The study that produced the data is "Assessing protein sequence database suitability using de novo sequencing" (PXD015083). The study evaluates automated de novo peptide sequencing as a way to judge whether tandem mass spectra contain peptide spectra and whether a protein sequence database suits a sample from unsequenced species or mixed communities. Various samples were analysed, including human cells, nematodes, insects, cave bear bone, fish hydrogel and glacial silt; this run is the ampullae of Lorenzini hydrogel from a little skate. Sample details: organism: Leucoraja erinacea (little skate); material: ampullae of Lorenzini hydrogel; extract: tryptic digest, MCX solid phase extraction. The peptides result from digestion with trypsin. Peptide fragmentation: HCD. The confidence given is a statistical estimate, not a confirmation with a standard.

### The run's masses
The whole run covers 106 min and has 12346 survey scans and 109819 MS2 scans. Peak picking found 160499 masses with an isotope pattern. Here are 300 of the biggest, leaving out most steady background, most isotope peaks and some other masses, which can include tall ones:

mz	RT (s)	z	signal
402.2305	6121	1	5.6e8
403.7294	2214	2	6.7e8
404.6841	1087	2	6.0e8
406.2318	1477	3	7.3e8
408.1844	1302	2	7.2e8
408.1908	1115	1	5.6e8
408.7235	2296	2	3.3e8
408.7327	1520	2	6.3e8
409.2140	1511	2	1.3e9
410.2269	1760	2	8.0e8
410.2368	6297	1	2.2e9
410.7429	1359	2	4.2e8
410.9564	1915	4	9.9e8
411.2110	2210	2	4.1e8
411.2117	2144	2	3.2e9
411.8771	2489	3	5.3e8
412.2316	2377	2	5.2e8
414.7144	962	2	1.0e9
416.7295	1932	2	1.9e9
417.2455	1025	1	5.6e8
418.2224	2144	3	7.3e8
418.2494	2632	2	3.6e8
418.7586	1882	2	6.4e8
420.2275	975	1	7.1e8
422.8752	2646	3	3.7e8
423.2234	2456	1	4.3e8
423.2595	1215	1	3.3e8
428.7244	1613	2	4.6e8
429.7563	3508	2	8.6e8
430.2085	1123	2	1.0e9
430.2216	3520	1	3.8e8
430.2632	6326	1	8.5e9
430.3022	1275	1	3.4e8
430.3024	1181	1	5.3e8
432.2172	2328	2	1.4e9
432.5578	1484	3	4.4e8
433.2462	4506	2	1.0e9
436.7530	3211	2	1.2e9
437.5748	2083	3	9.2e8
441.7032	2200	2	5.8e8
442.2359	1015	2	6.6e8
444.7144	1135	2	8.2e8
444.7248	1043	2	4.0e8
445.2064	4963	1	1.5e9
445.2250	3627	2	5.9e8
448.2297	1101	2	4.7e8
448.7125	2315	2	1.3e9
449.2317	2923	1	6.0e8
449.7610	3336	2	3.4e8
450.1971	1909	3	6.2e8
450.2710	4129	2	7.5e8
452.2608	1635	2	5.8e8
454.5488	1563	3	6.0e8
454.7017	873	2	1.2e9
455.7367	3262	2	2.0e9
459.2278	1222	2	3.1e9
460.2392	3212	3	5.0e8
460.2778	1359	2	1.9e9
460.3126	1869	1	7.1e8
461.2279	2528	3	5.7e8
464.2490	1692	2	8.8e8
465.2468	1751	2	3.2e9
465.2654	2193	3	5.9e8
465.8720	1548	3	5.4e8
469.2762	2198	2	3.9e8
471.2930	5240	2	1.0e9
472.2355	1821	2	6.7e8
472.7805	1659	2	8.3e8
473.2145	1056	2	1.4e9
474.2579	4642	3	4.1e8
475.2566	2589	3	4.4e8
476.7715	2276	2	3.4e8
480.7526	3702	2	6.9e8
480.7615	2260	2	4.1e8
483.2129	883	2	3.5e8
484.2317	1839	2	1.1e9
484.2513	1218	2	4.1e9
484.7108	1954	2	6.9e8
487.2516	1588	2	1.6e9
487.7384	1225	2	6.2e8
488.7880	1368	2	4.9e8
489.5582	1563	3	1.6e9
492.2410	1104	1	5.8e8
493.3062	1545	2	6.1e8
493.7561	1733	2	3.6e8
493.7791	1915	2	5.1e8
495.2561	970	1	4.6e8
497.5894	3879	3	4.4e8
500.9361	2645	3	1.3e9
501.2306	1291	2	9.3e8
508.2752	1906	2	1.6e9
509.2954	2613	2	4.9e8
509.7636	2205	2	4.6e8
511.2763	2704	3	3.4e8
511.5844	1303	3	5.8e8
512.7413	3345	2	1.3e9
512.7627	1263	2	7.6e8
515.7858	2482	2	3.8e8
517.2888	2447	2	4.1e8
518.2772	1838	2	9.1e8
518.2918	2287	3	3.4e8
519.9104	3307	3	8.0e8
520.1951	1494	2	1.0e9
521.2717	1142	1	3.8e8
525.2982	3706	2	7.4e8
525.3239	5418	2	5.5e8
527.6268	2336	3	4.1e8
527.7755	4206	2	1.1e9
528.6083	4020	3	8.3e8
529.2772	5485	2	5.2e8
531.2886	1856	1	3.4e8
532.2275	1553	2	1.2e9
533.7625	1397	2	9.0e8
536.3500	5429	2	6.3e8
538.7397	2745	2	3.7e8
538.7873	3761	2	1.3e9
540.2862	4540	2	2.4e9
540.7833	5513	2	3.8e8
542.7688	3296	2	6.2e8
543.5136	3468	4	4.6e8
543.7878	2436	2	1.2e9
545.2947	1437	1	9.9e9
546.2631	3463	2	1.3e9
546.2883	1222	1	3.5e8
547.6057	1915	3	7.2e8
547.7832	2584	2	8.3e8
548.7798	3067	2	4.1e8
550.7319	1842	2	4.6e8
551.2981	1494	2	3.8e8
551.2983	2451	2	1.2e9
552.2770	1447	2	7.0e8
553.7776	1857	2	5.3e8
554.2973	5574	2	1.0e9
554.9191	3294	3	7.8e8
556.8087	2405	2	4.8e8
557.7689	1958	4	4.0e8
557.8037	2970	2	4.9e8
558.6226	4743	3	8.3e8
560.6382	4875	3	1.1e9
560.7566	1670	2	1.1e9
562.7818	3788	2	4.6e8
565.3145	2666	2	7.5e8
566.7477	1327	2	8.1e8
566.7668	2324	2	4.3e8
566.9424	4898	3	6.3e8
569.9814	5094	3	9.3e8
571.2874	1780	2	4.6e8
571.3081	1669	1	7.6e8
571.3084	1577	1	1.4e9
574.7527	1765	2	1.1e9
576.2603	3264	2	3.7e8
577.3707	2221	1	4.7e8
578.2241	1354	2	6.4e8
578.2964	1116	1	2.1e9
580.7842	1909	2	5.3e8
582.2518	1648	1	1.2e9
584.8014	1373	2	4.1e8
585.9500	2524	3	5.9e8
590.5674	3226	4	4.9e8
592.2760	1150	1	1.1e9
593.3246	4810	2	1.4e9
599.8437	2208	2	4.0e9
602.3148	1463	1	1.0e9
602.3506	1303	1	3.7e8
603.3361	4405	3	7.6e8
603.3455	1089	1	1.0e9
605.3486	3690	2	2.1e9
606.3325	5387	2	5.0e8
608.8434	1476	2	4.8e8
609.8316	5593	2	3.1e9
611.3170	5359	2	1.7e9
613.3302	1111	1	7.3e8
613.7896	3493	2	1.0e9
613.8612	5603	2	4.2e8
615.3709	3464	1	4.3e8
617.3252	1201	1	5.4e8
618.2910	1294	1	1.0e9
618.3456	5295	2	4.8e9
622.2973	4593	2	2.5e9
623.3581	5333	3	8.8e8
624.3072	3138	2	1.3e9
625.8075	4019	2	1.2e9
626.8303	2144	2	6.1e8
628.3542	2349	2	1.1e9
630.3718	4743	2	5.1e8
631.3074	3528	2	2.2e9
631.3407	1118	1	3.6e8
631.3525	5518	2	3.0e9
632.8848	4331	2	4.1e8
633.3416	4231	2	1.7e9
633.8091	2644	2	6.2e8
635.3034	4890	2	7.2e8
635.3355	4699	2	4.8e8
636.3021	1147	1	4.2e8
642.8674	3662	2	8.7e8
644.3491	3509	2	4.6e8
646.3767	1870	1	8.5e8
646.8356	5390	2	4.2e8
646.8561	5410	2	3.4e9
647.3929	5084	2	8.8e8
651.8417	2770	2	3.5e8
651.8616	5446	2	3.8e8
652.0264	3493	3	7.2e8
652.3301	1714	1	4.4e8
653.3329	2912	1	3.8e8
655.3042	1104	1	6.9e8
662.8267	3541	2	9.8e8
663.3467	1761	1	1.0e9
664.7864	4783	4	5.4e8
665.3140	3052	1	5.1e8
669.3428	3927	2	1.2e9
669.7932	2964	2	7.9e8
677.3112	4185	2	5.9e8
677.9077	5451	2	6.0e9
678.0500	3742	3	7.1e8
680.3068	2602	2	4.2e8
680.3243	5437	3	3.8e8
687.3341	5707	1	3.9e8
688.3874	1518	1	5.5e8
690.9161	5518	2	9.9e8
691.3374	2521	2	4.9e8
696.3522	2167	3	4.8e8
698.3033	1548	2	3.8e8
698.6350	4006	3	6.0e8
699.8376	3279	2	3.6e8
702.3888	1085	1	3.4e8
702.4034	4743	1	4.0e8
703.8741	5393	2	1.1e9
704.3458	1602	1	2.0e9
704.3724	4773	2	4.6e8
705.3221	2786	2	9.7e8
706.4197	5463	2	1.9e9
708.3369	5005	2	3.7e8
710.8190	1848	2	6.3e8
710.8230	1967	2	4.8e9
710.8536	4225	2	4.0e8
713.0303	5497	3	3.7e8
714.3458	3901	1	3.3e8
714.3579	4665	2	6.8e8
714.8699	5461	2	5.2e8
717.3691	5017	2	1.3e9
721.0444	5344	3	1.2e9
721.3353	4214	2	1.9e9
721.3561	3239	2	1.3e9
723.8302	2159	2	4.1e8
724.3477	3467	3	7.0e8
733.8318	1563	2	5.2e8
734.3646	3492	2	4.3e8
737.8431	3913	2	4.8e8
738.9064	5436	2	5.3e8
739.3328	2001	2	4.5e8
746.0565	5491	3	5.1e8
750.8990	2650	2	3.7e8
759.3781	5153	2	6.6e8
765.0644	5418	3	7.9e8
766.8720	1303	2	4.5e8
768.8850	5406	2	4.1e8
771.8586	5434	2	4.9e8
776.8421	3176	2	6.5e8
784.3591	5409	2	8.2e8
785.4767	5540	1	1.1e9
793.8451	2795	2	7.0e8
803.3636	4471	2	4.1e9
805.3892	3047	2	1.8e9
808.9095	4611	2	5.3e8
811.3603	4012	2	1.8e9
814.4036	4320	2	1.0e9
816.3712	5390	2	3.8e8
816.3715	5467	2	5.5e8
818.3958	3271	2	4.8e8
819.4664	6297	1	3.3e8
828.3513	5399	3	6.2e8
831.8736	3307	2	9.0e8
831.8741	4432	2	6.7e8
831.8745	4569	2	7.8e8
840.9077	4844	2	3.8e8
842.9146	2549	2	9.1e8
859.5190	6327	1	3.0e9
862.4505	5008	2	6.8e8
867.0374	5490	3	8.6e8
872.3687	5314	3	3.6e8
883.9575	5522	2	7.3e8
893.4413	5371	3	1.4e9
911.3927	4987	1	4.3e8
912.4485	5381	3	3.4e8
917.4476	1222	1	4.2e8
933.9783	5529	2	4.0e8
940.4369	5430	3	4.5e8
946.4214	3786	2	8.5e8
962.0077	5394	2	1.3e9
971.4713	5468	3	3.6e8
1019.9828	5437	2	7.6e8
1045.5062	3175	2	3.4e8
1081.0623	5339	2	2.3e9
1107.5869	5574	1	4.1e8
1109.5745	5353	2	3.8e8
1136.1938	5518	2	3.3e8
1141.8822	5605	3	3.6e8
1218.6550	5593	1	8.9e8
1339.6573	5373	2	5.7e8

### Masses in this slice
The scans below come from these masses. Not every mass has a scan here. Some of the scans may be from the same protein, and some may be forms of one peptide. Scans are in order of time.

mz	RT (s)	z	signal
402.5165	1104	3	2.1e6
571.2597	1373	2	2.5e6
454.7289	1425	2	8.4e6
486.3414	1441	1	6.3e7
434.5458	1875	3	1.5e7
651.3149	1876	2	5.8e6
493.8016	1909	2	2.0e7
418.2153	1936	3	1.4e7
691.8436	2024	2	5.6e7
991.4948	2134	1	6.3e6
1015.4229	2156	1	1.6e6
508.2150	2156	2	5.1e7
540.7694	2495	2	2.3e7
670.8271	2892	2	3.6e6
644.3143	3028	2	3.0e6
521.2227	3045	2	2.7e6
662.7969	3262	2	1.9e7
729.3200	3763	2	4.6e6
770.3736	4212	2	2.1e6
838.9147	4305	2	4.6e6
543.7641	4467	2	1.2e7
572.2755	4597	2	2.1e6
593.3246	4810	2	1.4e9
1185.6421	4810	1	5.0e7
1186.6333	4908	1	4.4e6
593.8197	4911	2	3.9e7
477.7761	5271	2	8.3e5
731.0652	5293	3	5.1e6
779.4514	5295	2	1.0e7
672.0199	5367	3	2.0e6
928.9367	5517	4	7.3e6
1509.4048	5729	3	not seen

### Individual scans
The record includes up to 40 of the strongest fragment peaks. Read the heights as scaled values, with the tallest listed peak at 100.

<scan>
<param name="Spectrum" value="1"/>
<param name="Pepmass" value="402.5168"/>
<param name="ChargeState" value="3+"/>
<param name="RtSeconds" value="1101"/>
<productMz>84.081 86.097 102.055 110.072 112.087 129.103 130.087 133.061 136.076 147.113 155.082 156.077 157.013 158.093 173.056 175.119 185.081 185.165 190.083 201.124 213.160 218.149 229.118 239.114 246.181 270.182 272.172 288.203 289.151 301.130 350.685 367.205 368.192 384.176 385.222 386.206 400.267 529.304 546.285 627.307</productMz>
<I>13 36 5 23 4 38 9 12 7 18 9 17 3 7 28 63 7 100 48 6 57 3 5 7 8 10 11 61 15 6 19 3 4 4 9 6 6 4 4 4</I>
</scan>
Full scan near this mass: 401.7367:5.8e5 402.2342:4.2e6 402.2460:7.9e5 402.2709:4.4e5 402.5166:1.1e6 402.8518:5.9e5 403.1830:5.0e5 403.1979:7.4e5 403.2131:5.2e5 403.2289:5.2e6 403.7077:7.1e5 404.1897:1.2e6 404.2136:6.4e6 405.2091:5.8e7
Best hit: HYC(+57.02)D(+14.02)SEKPR - leaning / HYC(+57.02)DSE(+14.02)KPR - doubtful
These differ only in where the modification sits.
Source protein: Testin (TES, Q9UGI8, Homo sapiens)
Labelled peaks, assuming the first:
- y1, 175.119
- y2, 272.172
- y3, 400.267
- y4, 529.304
- b2, 301.130
- y1-NH3, 158.093
- imm K-NH3, 84.081
- imm E, 102.055
- imm H, 110.072
- imm R-NH3, 112.087
- imm Y, 136.076

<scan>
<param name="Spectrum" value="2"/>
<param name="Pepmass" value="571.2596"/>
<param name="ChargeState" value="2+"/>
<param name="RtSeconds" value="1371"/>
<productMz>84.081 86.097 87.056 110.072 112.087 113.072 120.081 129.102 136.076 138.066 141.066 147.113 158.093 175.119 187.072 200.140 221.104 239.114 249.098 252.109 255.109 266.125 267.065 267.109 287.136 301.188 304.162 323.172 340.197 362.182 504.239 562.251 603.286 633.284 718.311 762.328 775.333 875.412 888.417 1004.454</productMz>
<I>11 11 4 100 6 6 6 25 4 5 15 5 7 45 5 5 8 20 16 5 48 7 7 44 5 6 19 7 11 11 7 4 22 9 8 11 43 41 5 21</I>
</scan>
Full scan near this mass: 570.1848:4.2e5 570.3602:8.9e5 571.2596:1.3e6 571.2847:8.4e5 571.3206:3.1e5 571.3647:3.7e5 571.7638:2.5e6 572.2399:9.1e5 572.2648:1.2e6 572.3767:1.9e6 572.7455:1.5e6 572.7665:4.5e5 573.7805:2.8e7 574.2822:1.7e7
Best hit: HELEEAEER - confident
Source protein: Myosin-13 isoform X1 (LOC103660398, A0A384BUH5, Ursus maritimus) (or a close relative)
Labelled peaks:
- y1, 175.119
- y2, 304.162
- y4, 504.239
- y5, 633.284
- y6, 762.328
- y7, 875.412
- y8, 1004.454
- b2, 267.109
- y1-NH3, 158.093
- y2-NH3, 287.136
- b2-H2O, 249.098
- b3-H2O, 362.182
- a2, 239.114
- precursor-H2O(2+), 562.251
- imm L/I, 86.097
- imm H, 110.072
- imm R-NH3, 112.087

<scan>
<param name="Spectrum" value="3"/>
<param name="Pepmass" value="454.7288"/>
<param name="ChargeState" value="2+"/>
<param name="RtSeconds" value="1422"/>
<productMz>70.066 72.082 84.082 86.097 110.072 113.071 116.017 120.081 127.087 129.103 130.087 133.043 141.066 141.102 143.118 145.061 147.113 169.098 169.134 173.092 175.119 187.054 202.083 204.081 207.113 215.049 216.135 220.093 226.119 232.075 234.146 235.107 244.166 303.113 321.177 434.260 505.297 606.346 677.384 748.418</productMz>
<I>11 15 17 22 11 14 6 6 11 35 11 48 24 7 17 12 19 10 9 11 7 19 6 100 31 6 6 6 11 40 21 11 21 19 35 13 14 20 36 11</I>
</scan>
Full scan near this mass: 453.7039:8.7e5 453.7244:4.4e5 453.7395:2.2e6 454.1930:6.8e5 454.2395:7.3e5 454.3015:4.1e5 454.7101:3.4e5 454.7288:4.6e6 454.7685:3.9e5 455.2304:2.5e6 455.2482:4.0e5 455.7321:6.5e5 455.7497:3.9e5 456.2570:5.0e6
Best hit: C(+57.02)AATALSSK - confident
Source protein: CCT-eta (LOC103516832, A0A3Q0JE11, Diaphorina citri)
Labelled peaks:
- y1, 147.113
- y2, 234.146
- y3, 321.177
- y4, 434.260
- y5, 505.297
- y6, 606.346
- y7, 677.384
- y8, 748.418
- b2, 232.075
- b3, 303.113
- y1-H2O, 129.103
- y1-NH3, 130.087
- y2-H2O, 216.135
- a1, 133.043
- a2, 204.081
- internal AT, 173.092
- imm K-NH3, 84.082
- imm L/I, 86.097

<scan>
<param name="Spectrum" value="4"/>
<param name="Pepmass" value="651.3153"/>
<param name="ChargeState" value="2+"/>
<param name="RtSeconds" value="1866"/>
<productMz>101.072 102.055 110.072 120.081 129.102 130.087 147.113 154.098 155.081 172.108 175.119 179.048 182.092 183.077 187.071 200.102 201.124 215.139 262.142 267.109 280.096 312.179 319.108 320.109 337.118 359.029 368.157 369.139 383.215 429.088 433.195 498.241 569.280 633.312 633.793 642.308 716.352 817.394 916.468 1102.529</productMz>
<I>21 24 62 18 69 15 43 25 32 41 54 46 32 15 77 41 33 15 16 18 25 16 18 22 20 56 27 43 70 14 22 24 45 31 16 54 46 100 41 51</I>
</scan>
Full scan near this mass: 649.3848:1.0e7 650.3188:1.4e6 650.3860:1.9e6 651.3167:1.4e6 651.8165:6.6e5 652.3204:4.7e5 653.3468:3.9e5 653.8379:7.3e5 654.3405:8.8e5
Best hit: QAGEVTFADAHR - confident
Source protein: Serine/arginine-rich splicing factor 5 (SRSF5, Q13243, Homo sapiens)
Labelled peaks:
- y1, 175.119
- y2, 312.179
- y3, 383.215
- y4, 498.241
- y5, 569.280
- y6, 716.352
- y7, 817.394
- y8, 916.468
- y10, 1102.529
- b2, 200.102
- b2-H2O, 182.092
- b2-NH3, 183.077
- b4-H2O, 368.157
- b4-NH3, 369.139
- a1, 101.072
- a2, 172.108
- precursor-H2O(2+), 642.308
- internal GE, 187.071
- internal VT, 201.124
- imm E, 102.055
- imm H, 110.072
- imm F, 120.081

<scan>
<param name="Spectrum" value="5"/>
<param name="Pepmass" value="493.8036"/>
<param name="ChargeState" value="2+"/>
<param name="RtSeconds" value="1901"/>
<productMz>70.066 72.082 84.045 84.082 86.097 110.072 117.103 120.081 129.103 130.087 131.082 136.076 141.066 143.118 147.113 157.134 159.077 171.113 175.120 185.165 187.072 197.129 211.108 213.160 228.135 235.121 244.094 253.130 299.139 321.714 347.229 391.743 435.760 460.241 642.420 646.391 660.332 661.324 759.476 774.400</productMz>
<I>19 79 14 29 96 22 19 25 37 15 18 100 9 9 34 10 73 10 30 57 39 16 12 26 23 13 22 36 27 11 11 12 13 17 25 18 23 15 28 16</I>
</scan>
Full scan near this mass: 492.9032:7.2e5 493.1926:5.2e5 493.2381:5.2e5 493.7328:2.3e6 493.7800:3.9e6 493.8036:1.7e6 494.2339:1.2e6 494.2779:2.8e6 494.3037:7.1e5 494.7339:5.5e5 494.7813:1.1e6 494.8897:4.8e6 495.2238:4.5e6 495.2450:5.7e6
Best hit: no confident match

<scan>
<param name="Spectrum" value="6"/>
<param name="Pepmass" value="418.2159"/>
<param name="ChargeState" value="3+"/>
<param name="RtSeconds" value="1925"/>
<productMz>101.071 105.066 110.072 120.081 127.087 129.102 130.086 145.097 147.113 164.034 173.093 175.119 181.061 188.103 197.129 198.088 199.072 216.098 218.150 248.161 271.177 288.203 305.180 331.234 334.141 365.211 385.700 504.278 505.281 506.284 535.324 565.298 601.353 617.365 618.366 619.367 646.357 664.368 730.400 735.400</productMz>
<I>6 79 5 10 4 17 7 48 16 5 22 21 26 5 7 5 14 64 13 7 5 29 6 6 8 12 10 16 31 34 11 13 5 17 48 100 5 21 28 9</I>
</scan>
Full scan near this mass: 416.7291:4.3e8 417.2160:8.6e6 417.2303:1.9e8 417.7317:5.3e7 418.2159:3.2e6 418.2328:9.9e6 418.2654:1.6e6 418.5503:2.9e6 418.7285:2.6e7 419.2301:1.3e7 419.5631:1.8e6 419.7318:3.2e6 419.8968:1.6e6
Best hit: no reliable match

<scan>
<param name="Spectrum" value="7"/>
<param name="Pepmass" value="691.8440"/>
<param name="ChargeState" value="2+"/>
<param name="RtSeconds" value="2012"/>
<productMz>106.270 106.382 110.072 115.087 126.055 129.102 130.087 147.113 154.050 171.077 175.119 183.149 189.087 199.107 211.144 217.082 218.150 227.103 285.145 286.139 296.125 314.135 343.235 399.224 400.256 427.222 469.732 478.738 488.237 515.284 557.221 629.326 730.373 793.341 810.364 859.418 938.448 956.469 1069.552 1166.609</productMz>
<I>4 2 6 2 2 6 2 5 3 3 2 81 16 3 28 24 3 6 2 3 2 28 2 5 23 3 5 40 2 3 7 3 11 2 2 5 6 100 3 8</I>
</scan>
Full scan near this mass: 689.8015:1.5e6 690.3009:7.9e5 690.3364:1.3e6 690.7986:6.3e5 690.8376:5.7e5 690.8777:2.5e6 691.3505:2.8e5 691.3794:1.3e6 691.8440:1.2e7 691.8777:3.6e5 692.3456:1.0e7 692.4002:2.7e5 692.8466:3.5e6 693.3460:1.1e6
Best hit: SEPIPE(+14.02)SNDGPVK - doubtful / SEPIPESND(+14.02)GPVK - doubtful
These differ only in where the modification sits.
Source protein: Protein disulfide-isomerase (PDIA3, A0A452RIR3, Ursus americanus), if the peptide is right
Labelled peaks, assuming the first:
- y1, 147.113
- y3, 343.235
- y4, 400.256
- y5, 515.284
- y6, 629.326
- y8, 859.418
- y9, 956.469
- y9(2+), 478.738
- y10, 1069.552
- y11, 1166.609
- b2, 217.082
- b3, 314.135
- b4, 427.222
- y1-H2O, 129.102
- y1-NH3, 130.087
- y9-H2O(2+), 469.732
- b3-H2O, 296.125
- a2, 189.087
- a3, 286.139
- a4, 399.224
- internal PI-CO, 183.149
- internal EP-CO, 199.107
- internal PI, 211.144
- internal EP, 227.103
- internal PE(+14.02)SND, 557.221

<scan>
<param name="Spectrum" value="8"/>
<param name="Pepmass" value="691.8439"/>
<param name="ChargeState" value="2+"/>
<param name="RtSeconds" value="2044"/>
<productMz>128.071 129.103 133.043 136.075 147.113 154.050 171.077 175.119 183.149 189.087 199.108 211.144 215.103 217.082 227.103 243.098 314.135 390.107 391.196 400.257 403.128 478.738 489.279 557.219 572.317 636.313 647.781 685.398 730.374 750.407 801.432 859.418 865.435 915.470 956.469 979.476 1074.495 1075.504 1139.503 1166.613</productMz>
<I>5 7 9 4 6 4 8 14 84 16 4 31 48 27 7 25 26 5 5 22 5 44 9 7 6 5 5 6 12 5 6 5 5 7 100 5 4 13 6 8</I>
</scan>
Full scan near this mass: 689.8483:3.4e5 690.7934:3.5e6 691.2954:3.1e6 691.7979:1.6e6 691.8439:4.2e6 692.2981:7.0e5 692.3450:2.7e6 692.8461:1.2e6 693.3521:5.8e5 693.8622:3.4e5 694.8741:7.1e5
Best hit: SEPIPESND(+14.02)GPVK - fairly confident
Source protein: Protein disulfide-isomerase (PDIA3, A0A452RIR3, Ursus americanus)
Labelled peaks:
- y1, 147.113
- y4, 400.257
- y7, 730.374
- y8, 859.418
- y9, 956.469
- y9(2+), 478.738
- y11, 1166.613
- b2, 217.082
- b3, 314.135
- y1-H2O, 129.103
- a2, 189.087
- internal PI-CO, 183.149
- internal EP-CO, 199.108
- internal PI, 211.144
- internal EP, 227.103
- internal PESND(+14.02), 557.219

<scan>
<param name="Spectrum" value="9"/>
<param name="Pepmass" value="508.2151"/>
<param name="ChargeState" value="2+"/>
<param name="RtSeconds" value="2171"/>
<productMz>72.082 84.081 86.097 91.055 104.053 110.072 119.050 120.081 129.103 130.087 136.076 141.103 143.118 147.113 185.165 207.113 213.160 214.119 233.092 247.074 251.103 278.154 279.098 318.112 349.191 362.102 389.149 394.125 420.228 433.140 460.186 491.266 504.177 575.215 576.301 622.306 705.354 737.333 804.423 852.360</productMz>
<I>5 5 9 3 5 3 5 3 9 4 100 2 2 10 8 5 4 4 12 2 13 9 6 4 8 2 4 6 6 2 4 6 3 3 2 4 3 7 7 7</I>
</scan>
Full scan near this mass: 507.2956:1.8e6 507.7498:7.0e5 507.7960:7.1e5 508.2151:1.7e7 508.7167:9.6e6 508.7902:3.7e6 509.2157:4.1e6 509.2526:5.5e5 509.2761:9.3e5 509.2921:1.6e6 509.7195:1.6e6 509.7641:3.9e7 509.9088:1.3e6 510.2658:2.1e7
Best hit: YDDMAAAMK - confident
Source protein: 14-3-3 protein gamma (YWHAG, P61981, Homo sapiens) (or a close relative)
Labelled peaks:
- y1, 147.113
- y2, 278.154
- y3, 349.191
- y4, 420.228
- y5, 491.266
- y6, 622.306
- y7, 737.333
- y8, 852.360
- b2, 279.098
- b3, 394.125
- y1-H2O, 129.103
- y1-NH3, 130.087
- a2, 251.103
- internal AAA, 214.119
- internal DM, 247.074
- internal DMA, 318.112
- internal DDM, 362.102
- internal DMAA, 389.149
- internal DDMA, 433.140
- imm K-NH3, 84.081
- imm M, 104.053
- imm Y, 136.076

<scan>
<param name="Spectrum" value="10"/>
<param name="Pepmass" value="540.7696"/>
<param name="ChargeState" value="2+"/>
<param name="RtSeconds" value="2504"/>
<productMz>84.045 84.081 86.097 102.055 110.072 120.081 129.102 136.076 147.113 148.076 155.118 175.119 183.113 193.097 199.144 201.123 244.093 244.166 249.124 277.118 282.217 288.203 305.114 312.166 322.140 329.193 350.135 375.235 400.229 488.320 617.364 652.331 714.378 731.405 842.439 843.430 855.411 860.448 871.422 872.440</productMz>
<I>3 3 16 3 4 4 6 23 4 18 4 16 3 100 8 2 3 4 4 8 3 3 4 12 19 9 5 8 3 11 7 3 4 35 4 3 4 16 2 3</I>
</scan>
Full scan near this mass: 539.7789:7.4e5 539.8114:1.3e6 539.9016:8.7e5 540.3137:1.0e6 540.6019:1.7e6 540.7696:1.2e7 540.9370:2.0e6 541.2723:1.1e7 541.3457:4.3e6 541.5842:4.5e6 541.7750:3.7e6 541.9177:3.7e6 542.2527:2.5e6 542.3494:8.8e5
Best hit: (+57.02)-YENELSLR - leaning
Source protein: Xanthine dehydrogenase/oxidase (XDH, P47989, Homo sapiens), if the peptide is right
Labelled peaks:
- y1, 175.119
- y2, 288.203
- y3, 375.235
- y4, 488.320
- y5, 617.364
- y6, 731.405
- y7, 860.448
- b2, 350.135
- y6-NH3, 714.378
- y7-H2O, 842.439
- a1, 193.097
- a2, 322.140
- internal LS-H2O, 183.113
- internal LS, 201.123
- internal EN, 244.093
- imm E-H2O, 84.045
- imm L/I, 86.097
- imm E, 102.055
- imm Y, 136.076

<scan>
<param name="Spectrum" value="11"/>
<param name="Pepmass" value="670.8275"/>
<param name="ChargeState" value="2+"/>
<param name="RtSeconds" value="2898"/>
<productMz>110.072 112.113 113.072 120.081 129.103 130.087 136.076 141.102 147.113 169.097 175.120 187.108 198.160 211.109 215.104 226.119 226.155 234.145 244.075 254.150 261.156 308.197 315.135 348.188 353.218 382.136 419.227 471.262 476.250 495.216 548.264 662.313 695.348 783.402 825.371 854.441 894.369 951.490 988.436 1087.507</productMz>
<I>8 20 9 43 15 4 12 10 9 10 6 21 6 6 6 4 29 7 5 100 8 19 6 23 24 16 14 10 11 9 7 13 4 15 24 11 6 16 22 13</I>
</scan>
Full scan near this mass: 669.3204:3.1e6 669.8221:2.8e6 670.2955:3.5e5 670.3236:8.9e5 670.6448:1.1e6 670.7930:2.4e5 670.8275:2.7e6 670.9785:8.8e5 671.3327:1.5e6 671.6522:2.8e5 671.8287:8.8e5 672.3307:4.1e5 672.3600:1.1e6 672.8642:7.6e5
Best hit: (+26.02)-INVYYNEASGGK - fairly confident
Source protein: Tubulin beta-4 chain (tbb-4, P41937, Caenorhabditis elegans)
Labelled peaks:
- y1, 147.113
- y3, 261.156
- y4, 348.188
- y5, 419.227
- y6, 548.264
- y7, 662.313
- y8, 825.371
- y9, 988.436
- y10, 1087.507
- b2, 254.150
- b3, 353.218
- y1-H2O, 129.103
- y1-NH3, 130.087
- y2-NH3, 187.108
- a1, 112.113
- a2, 226.155
- imm Y, 136.076

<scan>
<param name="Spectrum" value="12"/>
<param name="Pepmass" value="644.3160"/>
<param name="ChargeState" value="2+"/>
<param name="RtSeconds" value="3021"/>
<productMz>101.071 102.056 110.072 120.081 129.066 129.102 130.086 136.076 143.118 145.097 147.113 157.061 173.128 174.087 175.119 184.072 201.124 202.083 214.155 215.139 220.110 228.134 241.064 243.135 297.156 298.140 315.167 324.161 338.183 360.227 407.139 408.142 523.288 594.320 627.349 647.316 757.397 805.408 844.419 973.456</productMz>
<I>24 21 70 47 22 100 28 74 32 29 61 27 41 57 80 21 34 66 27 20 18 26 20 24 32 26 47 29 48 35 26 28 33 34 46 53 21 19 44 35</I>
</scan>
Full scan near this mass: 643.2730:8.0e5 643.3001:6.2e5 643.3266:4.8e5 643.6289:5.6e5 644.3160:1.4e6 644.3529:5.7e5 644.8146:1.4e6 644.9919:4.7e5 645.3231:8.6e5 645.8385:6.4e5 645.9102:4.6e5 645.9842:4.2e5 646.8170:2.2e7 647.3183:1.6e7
Best hit: unassigned

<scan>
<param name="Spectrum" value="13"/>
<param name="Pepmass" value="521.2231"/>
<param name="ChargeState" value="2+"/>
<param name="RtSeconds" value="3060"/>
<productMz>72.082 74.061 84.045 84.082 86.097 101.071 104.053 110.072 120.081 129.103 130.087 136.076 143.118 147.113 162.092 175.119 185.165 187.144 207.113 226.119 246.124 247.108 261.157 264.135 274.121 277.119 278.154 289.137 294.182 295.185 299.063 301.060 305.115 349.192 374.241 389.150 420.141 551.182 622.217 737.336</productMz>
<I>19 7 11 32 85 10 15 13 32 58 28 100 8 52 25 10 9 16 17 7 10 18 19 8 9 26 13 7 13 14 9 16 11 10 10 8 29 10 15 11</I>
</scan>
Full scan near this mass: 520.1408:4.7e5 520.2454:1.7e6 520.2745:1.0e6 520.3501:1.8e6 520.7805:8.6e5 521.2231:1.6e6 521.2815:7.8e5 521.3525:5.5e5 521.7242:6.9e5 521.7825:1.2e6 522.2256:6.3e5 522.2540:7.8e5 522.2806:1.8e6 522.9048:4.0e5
Against scan 9, the neutral mass is about 26.02 Da heavier. Shared peaks include scan 9's y1, y2, y3 and y7. Shifted by that mass: that scan's b2 to 305.115, b3 to 420.141.
Best hit: (+26.02)-YDDMAAAMK - fairly confident
Source protein: 14-3-3 protein gamma (YWHAG, P61981, Homo sapiens) (or a close relative)
Labelled peaks:
- y1, 147.113
- y2, 278.154
- y3, 349.192
- y7, 737.336
- b2, 305.115
- b3, 420.141
- b4, 551.182
- b5, 622.217
- y1-H2O, 129.103
- y1-NH3, 130.087
- a1, 162.092
- a2, 277.119
- internal MAA, 274.121
- internal DMAA, 389.150
- imm K-NH3, 84.082
- imm M, 104.053
- imm Y, 136.076

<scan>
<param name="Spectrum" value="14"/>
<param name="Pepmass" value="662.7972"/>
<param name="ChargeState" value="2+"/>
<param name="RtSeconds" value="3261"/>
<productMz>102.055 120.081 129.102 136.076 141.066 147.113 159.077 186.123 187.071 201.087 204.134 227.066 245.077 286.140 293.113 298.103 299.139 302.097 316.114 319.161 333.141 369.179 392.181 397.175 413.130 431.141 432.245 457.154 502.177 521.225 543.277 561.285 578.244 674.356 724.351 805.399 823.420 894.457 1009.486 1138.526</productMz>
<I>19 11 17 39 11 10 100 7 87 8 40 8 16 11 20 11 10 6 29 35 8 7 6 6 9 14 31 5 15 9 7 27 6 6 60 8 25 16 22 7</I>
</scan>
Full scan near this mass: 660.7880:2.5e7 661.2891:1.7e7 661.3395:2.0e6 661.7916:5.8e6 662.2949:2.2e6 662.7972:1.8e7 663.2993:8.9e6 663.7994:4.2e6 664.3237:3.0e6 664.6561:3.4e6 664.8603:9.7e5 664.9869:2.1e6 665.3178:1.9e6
Best hit: none found

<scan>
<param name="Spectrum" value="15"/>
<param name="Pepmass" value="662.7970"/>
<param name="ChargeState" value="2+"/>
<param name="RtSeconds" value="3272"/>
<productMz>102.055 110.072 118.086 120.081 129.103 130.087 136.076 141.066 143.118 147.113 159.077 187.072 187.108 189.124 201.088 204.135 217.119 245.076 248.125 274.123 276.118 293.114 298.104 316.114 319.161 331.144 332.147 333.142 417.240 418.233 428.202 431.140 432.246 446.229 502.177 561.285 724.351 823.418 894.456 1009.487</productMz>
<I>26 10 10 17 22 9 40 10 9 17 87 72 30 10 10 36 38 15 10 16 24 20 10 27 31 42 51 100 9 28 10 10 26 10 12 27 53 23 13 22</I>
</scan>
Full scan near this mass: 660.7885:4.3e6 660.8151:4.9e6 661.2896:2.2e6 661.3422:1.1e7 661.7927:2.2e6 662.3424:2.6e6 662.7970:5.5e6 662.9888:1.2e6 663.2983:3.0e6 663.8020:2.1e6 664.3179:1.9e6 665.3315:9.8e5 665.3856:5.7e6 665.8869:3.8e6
Best hit: no peptide assigned

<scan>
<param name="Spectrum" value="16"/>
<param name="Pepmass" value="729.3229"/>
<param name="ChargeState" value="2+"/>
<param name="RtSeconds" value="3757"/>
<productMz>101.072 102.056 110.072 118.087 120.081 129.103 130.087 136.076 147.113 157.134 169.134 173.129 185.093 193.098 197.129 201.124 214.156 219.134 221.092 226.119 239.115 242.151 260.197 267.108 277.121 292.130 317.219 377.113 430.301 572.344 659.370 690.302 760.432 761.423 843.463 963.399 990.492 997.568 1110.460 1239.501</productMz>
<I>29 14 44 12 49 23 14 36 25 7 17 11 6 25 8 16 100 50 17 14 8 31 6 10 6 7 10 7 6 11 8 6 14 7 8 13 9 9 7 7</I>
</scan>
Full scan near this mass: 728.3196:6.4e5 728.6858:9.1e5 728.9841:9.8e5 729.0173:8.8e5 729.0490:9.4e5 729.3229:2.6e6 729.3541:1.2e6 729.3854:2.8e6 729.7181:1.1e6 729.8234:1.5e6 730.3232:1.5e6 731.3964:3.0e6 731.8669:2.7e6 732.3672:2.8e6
Best hit: GYAFNHSADFETV - confident
Source protein: Actin-related protein 2 (ACTR2, P61160, Homo sapiens)
Labelled peaks:
- y1, 118.087
- y2, 219.134
- b2, 221.092
- b3, 292.130
- b6, 690.302
- b9, 963.399
- b10, 1110.460
- b11, 1239.501
- y2-H2O, 201.124
- a2, 193.098
- internal FE, 277.121
- imm E, 102.056
- imm H, 110.072
- imm F, 120.081
- imm Y, 136.076

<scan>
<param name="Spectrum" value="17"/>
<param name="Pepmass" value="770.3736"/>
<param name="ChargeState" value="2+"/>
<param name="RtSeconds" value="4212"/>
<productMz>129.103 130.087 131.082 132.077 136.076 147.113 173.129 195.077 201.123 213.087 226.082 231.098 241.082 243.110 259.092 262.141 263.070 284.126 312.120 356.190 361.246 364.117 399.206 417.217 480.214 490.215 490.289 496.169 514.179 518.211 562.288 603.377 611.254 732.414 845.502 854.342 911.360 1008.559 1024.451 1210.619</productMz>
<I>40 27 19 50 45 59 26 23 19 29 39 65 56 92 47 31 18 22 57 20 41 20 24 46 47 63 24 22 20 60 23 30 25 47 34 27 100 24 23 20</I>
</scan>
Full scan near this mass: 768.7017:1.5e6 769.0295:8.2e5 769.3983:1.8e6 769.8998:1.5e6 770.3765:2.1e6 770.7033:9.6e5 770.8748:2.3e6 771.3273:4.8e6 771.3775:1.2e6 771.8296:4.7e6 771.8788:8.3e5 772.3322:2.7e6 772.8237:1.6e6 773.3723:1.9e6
Best hit: no confident match

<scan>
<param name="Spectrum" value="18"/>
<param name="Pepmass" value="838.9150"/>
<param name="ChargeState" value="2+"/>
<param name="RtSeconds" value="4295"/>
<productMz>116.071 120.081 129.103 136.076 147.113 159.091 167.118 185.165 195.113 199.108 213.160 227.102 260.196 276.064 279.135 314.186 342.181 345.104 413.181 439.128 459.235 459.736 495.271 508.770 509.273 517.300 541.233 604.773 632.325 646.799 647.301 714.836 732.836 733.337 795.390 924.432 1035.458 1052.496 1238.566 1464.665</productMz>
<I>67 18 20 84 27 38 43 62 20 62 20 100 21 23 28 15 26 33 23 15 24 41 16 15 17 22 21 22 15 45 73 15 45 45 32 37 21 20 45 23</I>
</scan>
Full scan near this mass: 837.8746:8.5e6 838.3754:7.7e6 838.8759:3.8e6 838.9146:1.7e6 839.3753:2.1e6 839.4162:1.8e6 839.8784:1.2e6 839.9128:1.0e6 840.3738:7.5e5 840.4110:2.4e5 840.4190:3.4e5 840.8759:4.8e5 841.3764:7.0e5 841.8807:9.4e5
Best hit: not identified

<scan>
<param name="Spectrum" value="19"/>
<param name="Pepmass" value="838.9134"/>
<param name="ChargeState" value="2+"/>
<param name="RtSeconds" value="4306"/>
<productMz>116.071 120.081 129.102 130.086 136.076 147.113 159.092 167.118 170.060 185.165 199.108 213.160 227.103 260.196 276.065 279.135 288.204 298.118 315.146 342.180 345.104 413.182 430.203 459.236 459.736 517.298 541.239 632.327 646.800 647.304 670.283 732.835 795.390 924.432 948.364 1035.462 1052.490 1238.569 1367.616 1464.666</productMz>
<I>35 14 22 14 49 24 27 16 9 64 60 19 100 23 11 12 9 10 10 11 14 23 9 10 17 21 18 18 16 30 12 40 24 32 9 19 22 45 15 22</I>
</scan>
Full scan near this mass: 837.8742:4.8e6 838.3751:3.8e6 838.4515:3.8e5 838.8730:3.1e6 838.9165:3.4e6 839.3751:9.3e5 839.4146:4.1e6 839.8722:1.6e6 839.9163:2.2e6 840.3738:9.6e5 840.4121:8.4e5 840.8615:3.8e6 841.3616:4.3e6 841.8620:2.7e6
Best hit: unknown

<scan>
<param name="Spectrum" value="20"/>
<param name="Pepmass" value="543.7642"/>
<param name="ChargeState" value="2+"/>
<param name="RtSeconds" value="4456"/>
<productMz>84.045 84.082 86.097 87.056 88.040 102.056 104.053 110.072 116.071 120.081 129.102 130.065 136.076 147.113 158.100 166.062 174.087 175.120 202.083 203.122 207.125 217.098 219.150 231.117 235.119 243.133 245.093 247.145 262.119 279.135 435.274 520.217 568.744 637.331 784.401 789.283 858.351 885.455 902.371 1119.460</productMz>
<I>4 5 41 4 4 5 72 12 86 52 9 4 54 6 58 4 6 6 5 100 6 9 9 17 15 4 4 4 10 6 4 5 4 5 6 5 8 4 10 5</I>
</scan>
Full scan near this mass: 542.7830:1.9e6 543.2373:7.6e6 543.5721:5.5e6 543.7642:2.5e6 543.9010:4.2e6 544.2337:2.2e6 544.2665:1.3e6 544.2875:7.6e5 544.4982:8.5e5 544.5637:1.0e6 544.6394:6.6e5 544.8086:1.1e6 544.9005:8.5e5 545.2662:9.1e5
Best hit: NSTFSDIFR - confident
Source protein: Transketolase (TKT, A0A452QT96, Ursus americanus)
Labelled peaks:
- y1, 175.120
- y3, 435.274
- y5, 637.331
- y6, 784.401
- y7, 885.455
- b2, 202.083
- a1, 87.056
- a2, 174.087
- imm L/I, 86.097
- imm D, 88.040
- imm F, 120.081

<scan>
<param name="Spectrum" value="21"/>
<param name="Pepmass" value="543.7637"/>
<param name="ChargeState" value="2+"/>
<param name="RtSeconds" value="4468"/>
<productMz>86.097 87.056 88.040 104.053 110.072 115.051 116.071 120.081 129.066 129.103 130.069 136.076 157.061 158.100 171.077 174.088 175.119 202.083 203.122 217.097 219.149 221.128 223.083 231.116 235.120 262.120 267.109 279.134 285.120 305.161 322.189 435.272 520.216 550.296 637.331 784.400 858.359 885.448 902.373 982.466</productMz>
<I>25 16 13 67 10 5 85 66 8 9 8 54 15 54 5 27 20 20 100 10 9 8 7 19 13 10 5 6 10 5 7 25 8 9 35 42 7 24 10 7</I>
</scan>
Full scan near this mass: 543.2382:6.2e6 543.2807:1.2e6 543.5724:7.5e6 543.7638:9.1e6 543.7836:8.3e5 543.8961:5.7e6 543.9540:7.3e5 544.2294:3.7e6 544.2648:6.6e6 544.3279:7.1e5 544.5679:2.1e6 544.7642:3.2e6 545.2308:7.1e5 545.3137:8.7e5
The same precursor as scan 20 and at about the same time. Shared peaks include that scan's b2, y1, y3, y5, y6 and y7.
Best hit: NSTFSDIFR - confident
Source protein: Transketolase (TKT, A0A452QT96, Ursus americanus)
Labelled peaks:
- y1, 175.119
- y2, 322.189
- y3, 435.272
- y4, 550.296
- y5, 637.331
- y6, 784.400
- y7, 885.448
- b2, 202.083
- y2-NH3, 305.161
- b3-H2O, 285.120
- a1, 87.056
- a2, 174.088
- imm L/I, 86.097
- imm D, 88.040
- imm F, 120.081

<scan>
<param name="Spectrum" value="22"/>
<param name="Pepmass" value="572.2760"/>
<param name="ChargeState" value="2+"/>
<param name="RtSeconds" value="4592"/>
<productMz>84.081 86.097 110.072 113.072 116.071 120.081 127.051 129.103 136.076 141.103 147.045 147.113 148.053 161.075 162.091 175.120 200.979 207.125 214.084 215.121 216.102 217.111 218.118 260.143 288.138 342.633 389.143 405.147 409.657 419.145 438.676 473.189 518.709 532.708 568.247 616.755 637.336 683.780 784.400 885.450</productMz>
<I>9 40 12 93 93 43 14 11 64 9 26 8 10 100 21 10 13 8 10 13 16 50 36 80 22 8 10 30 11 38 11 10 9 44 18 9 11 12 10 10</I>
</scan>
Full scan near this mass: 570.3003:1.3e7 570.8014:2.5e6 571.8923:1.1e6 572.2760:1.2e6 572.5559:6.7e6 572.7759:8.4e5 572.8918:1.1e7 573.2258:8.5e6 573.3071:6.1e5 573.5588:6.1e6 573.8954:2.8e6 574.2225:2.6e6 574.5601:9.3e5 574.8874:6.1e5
Best hit: (+57.02)-NSTFSDIFR - doubtful
Source protein: Transketolase (TKT, A0A452QT96, Ursus americanus), if the peptide is right
Labelled peaks:
- y1, 175.120
- y5, 637.336
- y6, 784.400
- y7, 885.450
- imm L/I, 86.097
- imm F, 120.081

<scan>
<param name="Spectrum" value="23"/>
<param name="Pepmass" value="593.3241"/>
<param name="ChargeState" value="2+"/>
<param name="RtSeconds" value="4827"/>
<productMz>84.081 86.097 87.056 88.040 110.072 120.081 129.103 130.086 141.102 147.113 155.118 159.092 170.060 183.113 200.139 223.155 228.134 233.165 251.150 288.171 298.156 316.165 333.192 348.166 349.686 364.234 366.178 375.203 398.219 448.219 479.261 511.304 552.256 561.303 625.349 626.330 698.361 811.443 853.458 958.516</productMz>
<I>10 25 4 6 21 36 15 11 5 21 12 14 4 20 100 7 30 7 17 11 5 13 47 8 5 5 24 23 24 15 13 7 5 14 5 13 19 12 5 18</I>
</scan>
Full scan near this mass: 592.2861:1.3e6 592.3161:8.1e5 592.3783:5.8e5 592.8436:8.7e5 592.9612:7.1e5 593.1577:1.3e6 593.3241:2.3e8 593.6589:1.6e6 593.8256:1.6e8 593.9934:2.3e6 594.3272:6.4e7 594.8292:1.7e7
Best hit: LNFVSHVNQK - confident
Source protein: Protein qua-1 (qua-1, G5EC21, Caenorhabditis elegans)
Labelled peaks:
- y1, 147.113
- y7, 811.443
- y8, 958.516
- b2, 228.134
- b3, 375.203
- b5, 561.303
- b6, 698.361
- b6(2+), 349.686
- y1-H2O, 129.103
- y1-NH3, 130.086
- a2, 200.139
- internal NFVS, 448.219
- imm K-NH3, 84.081
- imm L/I, 86.097
- imm N, 87.056
- imm H, 110.072
- imm F, 120.081

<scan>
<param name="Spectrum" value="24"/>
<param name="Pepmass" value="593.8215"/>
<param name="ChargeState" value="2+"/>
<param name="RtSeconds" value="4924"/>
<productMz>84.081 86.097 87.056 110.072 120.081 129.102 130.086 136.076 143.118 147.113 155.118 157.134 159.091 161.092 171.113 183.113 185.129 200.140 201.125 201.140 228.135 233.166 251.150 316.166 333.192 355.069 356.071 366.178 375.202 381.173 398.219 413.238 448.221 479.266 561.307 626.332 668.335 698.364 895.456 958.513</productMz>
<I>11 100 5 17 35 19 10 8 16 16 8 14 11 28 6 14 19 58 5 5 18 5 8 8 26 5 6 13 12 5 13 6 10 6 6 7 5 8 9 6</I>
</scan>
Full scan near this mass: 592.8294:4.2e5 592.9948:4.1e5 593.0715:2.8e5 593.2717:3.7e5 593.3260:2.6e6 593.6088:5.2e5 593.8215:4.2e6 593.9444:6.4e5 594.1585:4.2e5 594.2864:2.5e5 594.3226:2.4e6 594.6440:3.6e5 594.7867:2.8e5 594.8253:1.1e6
Best hit: LNFVSHVNQK selected as M+1 - fairly confident
Source protein: Protein qua-1 (qua-1, G5EC21, Caenorhabditis elegans)
Labelled peaks:
- y1, 147.113
- y8, 958.513
- b2, 228.135
- b3, 375.202
- b5, 561.307
- b6, 698.364
- y1-H2O, 129.102
- y1-NH3, 130.086
- a2, 200.140
- internal NFVS, 448.221
- imm K-NH3, 84.081
- imm L/I, 86.097
- imm N, 87.056
- imm H, 110.072
- imm F, 120.081

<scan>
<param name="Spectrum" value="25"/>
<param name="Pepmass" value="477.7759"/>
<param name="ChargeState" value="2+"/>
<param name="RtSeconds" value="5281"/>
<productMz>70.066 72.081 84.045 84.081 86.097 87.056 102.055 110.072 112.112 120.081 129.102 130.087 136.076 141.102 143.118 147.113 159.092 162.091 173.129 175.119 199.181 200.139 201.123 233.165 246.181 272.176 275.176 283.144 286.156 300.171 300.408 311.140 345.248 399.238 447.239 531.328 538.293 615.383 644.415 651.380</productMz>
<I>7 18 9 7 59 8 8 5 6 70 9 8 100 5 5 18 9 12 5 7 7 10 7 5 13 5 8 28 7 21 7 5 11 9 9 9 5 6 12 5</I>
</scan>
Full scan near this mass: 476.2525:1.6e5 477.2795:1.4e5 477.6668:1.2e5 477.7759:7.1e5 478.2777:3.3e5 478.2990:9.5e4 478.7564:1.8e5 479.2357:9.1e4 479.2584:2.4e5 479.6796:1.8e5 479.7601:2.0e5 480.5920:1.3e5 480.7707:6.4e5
Best hit: YFLWVVK - leaning
Source protein: Growth factor receptor-bound protein 2 (GRB2, P62993, Homo sapiens), if the peptide is right
Labelled peaks:
- y1, 147.113
- y2, 246.181
- y3, 345.248
- y4, 531.328
- y5, 644.415
- b2, 311.140
- y1-H2O, 129.102
- y1-NH3, 130.087
- a2, 283.144
- internal LW-CO, 272.176
- internal WV, 286.156
- internal LW, 300.171
- internal LWV, 399.238
- internal FLW, 447.239
- imm V, 72.081
- imm K-NH3, 84.081
- imm L/I, 86.097
- imm F, 120.081
- imm Y, 136.076
- imm W, 159.092

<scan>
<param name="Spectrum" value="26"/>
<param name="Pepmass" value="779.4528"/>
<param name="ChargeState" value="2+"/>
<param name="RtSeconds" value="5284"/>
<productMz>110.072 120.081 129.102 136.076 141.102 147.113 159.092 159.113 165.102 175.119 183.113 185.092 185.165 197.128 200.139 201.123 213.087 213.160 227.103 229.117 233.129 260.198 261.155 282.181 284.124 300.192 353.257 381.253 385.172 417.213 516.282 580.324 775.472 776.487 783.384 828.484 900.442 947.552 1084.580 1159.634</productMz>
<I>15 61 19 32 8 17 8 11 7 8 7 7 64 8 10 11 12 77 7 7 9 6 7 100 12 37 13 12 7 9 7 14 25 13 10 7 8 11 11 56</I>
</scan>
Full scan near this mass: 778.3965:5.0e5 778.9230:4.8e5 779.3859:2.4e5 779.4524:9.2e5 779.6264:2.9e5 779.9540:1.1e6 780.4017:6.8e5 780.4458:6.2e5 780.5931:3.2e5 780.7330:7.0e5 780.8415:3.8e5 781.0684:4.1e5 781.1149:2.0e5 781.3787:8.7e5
Best hit: VLSVPDATPFTAVLK - fairly confident
Source protein: Ubiquitin-fold modifier 1 (LOC103517266, A0A1S3DF64, Diaphorina citri)
Labelled peaks:
- y1, 147.113
- y2, 260.198
- y7, 775.472
- y9, 947.552
- y11, 1159.634
- y11(2+), 580.324
- b2, 213.160
- b3, 300.192
- y1-H2O, 129.102
- b3-H2O, 282.181
- b4-H2O, 381.253
- a2, 185.165
- internal LS-H2O, 183.113
- internal PD-CO, 185.092
- internal VP, 197.128
- internal LS, 201.123
- internal PD, 213.087
- internal PDA, 284.124
- internal PDAT, 385.172
- internal ATPF, 417.213
- internal PFTAV, 516.282
- imm F, 120.081

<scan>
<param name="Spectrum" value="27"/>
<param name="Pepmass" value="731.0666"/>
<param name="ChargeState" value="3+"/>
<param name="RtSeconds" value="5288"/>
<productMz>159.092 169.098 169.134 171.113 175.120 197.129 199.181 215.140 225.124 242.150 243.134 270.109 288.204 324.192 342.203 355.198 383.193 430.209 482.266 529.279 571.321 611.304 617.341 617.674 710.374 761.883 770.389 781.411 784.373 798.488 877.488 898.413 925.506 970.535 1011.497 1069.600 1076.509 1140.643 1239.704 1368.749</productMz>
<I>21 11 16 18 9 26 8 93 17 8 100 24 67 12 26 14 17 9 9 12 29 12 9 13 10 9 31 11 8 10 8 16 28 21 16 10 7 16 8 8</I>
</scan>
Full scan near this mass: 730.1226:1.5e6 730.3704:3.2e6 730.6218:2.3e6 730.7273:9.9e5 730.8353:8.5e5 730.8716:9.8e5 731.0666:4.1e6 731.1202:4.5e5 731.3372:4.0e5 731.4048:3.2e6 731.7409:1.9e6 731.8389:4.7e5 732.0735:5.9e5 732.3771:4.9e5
Best hit: unidentified

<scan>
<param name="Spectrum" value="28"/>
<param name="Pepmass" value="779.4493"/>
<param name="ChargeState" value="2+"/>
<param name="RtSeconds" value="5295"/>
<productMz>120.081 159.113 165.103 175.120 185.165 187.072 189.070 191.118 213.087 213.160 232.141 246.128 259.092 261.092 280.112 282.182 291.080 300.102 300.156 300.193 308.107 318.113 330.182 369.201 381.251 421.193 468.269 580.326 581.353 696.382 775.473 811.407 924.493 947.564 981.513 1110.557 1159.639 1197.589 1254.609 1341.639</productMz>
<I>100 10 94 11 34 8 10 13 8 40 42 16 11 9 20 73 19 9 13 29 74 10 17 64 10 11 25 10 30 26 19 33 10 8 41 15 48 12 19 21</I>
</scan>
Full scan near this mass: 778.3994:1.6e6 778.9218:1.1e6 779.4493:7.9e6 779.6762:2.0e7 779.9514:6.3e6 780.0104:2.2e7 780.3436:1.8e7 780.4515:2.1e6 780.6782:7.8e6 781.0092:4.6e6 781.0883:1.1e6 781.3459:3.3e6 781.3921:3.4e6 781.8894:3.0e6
The same precursor as scan 26 and at about the same time. Recurring here: that scan's b2, b3, y7, y9, y11 and y11(2+).
Best hit: VLSVPDATPFTAVLK - fairly confident
Source protein: Ubiquitin-fold modifier 1 (LOC103517266, A0A1S3DF64, Diaphorina citri)
Labelled peaks:
- y7, 775.473
- y9, 947.564
- y11, 1159.639
- y11(2+), 580.326
- b2, 213.160
- b3, 300.193
- b3-H2O, 282.182
- b4-H2O, 381.251
- a2, 185.165
- imm F, 120.081

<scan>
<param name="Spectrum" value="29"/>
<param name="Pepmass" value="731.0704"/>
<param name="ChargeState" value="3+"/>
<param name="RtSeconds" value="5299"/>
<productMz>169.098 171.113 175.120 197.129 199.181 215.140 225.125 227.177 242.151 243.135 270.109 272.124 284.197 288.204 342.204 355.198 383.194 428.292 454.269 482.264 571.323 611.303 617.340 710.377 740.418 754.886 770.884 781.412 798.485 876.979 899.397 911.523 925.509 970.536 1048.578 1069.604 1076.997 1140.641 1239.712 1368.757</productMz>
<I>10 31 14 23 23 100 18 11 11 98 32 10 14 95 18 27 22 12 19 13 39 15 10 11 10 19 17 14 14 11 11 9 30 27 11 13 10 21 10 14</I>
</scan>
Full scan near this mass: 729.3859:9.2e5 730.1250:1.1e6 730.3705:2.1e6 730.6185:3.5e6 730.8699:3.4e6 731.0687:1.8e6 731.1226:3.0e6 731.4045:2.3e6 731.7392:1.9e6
Best hit: unknown

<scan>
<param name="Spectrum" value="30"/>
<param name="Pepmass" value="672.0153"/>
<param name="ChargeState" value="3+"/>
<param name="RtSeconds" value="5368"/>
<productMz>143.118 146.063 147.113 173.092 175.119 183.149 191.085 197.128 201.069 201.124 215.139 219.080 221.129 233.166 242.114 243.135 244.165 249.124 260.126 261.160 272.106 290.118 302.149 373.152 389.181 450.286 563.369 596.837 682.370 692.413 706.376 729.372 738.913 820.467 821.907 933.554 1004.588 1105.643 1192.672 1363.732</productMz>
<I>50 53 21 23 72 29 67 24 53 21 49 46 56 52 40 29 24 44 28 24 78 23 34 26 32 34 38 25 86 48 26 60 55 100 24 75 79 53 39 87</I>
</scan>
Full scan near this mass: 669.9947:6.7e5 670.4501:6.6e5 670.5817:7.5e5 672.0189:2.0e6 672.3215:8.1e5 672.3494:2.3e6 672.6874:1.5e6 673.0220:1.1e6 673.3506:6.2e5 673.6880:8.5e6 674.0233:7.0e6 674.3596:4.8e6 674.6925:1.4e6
Best hit: no peptide assigned

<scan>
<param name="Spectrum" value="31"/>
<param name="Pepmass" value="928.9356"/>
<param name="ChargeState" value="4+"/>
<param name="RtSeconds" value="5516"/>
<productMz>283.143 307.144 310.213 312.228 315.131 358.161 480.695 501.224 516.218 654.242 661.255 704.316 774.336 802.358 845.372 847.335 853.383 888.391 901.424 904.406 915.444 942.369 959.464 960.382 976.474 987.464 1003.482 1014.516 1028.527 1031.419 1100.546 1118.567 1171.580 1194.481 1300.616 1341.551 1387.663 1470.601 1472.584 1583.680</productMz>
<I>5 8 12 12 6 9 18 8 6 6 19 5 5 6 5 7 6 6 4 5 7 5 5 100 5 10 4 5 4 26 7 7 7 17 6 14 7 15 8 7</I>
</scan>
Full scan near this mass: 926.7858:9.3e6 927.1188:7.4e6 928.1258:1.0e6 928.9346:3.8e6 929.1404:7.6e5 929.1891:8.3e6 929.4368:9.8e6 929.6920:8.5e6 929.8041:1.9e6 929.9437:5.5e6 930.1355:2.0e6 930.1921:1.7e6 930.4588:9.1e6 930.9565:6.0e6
Best hit: VVVAENFDEIVNDEN(+0.98)KDVLIEFYAPWC(+57.02)GHC(+57.02)K selected as M+2 - doubtful / VVVAENFDEIVN(+0.98)DENKDVLIEFYAPWC(+57.02)GHC(+57.02)K selected as M+2 - doubtful / VVVAEN(+0.98)FDEIVNDENKDVLIEFYAPWC(+57.02)GHC(+57.02)K selected as M+2 - doubtful
Source protein: Protein disulfide-isomerase (PDIA3, A0A452RIR3, Ursus americanus), if the peptide is right
Labelled peaks, assuming the first:
- y2, 307.144
- y4, 501.224
- y5, 661.255
- y6, 847.335
- b9, 1003.482

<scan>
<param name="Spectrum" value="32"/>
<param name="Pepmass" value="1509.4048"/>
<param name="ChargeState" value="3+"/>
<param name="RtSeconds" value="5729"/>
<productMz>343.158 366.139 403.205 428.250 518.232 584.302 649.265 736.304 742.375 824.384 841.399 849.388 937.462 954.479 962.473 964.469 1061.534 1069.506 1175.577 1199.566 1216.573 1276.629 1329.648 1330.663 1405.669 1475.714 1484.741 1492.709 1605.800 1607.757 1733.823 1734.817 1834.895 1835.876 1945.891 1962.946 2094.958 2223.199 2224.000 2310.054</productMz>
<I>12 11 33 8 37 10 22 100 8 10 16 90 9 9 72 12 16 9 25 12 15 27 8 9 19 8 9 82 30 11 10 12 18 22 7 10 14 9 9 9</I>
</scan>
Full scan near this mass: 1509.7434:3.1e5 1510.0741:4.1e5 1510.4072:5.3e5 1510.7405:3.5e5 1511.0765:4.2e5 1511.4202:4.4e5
Best hit: unknown

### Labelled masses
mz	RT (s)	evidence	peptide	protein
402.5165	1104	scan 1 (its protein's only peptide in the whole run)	HYC(+57.02)D(+14.02)SEKPR (site uncertain)	TES (rests on one peptide)
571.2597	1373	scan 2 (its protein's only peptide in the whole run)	HELEEAEER	Myosin-13 isoform X1 (A0A384BUH5) (or a close relative) (rests on one peptide)
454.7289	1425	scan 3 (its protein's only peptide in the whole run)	C(+57.02)AATALSSK	CCT-eta (A0A3Q0JE11) (rests on one peptide)
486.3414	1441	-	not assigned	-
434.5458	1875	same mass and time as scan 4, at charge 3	QAGEVTFADAHR	SRSF5
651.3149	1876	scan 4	QAGEVTFADAHR	SRSF5
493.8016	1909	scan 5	not assigned	-
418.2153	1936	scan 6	not assigned	-
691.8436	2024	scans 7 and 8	SEPIPESND(+14.02)GPVK	PDIA3
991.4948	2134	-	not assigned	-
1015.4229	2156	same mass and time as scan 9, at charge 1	YDDMAAAMK	YWHAG (or a close relative)
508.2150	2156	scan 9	YDDMAAAMK	YWHAG (or a close relative)
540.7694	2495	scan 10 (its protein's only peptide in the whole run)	(+57.02)-YENELSLR (uncertain)	XDH, if the peptide is right (rests on one peptide)
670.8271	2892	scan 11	(+26.02)-INVYYNEASGGK	tbb-4
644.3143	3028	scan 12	not assigned	-
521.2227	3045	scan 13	(+26.02)-YDDMAAAMK	YWHAG (or a close relative)
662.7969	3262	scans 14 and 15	not assigned	-
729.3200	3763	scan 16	GYAFNHSADFETV	ACTR2
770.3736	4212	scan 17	not assigned	-
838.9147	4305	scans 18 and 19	not assigned	-
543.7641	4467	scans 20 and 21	NSTFSDIFR	TKT
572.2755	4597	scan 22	(+57.02)-NSTFSDIFR (only a guess)	TKT, if the peptide is right
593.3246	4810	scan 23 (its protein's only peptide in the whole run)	LNFVSHVNQK	qua-1 (rests on one peptide)
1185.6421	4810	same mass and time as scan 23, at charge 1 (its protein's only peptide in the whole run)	LNFVSHVNQK	qua-1 (rests on one peptide)
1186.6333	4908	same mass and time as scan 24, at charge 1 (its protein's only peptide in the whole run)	LNFVSHVNQK selected as M+1	qua-1 (rests on one peptide)
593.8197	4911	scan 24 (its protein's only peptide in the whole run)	LNFVSHVNQK selected as M+1	qua-1 (rests on one peptide)
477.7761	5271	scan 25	YFLWVVK (uncertain)	GRB2, if the peptide is right
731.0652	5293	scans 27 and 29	not assigned	-
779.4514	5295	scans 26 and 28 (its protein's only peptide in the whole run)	VLSVPDATPFTAVLK	Ubiquitin-fold modifier 1 (A0A1S3DF64) (rests on one peptide)
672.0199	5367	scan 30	not assigned	-
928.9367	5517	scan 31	VVVAENFDEIVNDEN(+0.98)KDVLIEFYAPWC(+57.02)GHC(+57.02)K selected as M+2 (only a guess)	PDIA3, if the peptide is right
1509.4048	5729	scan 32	not assigned	-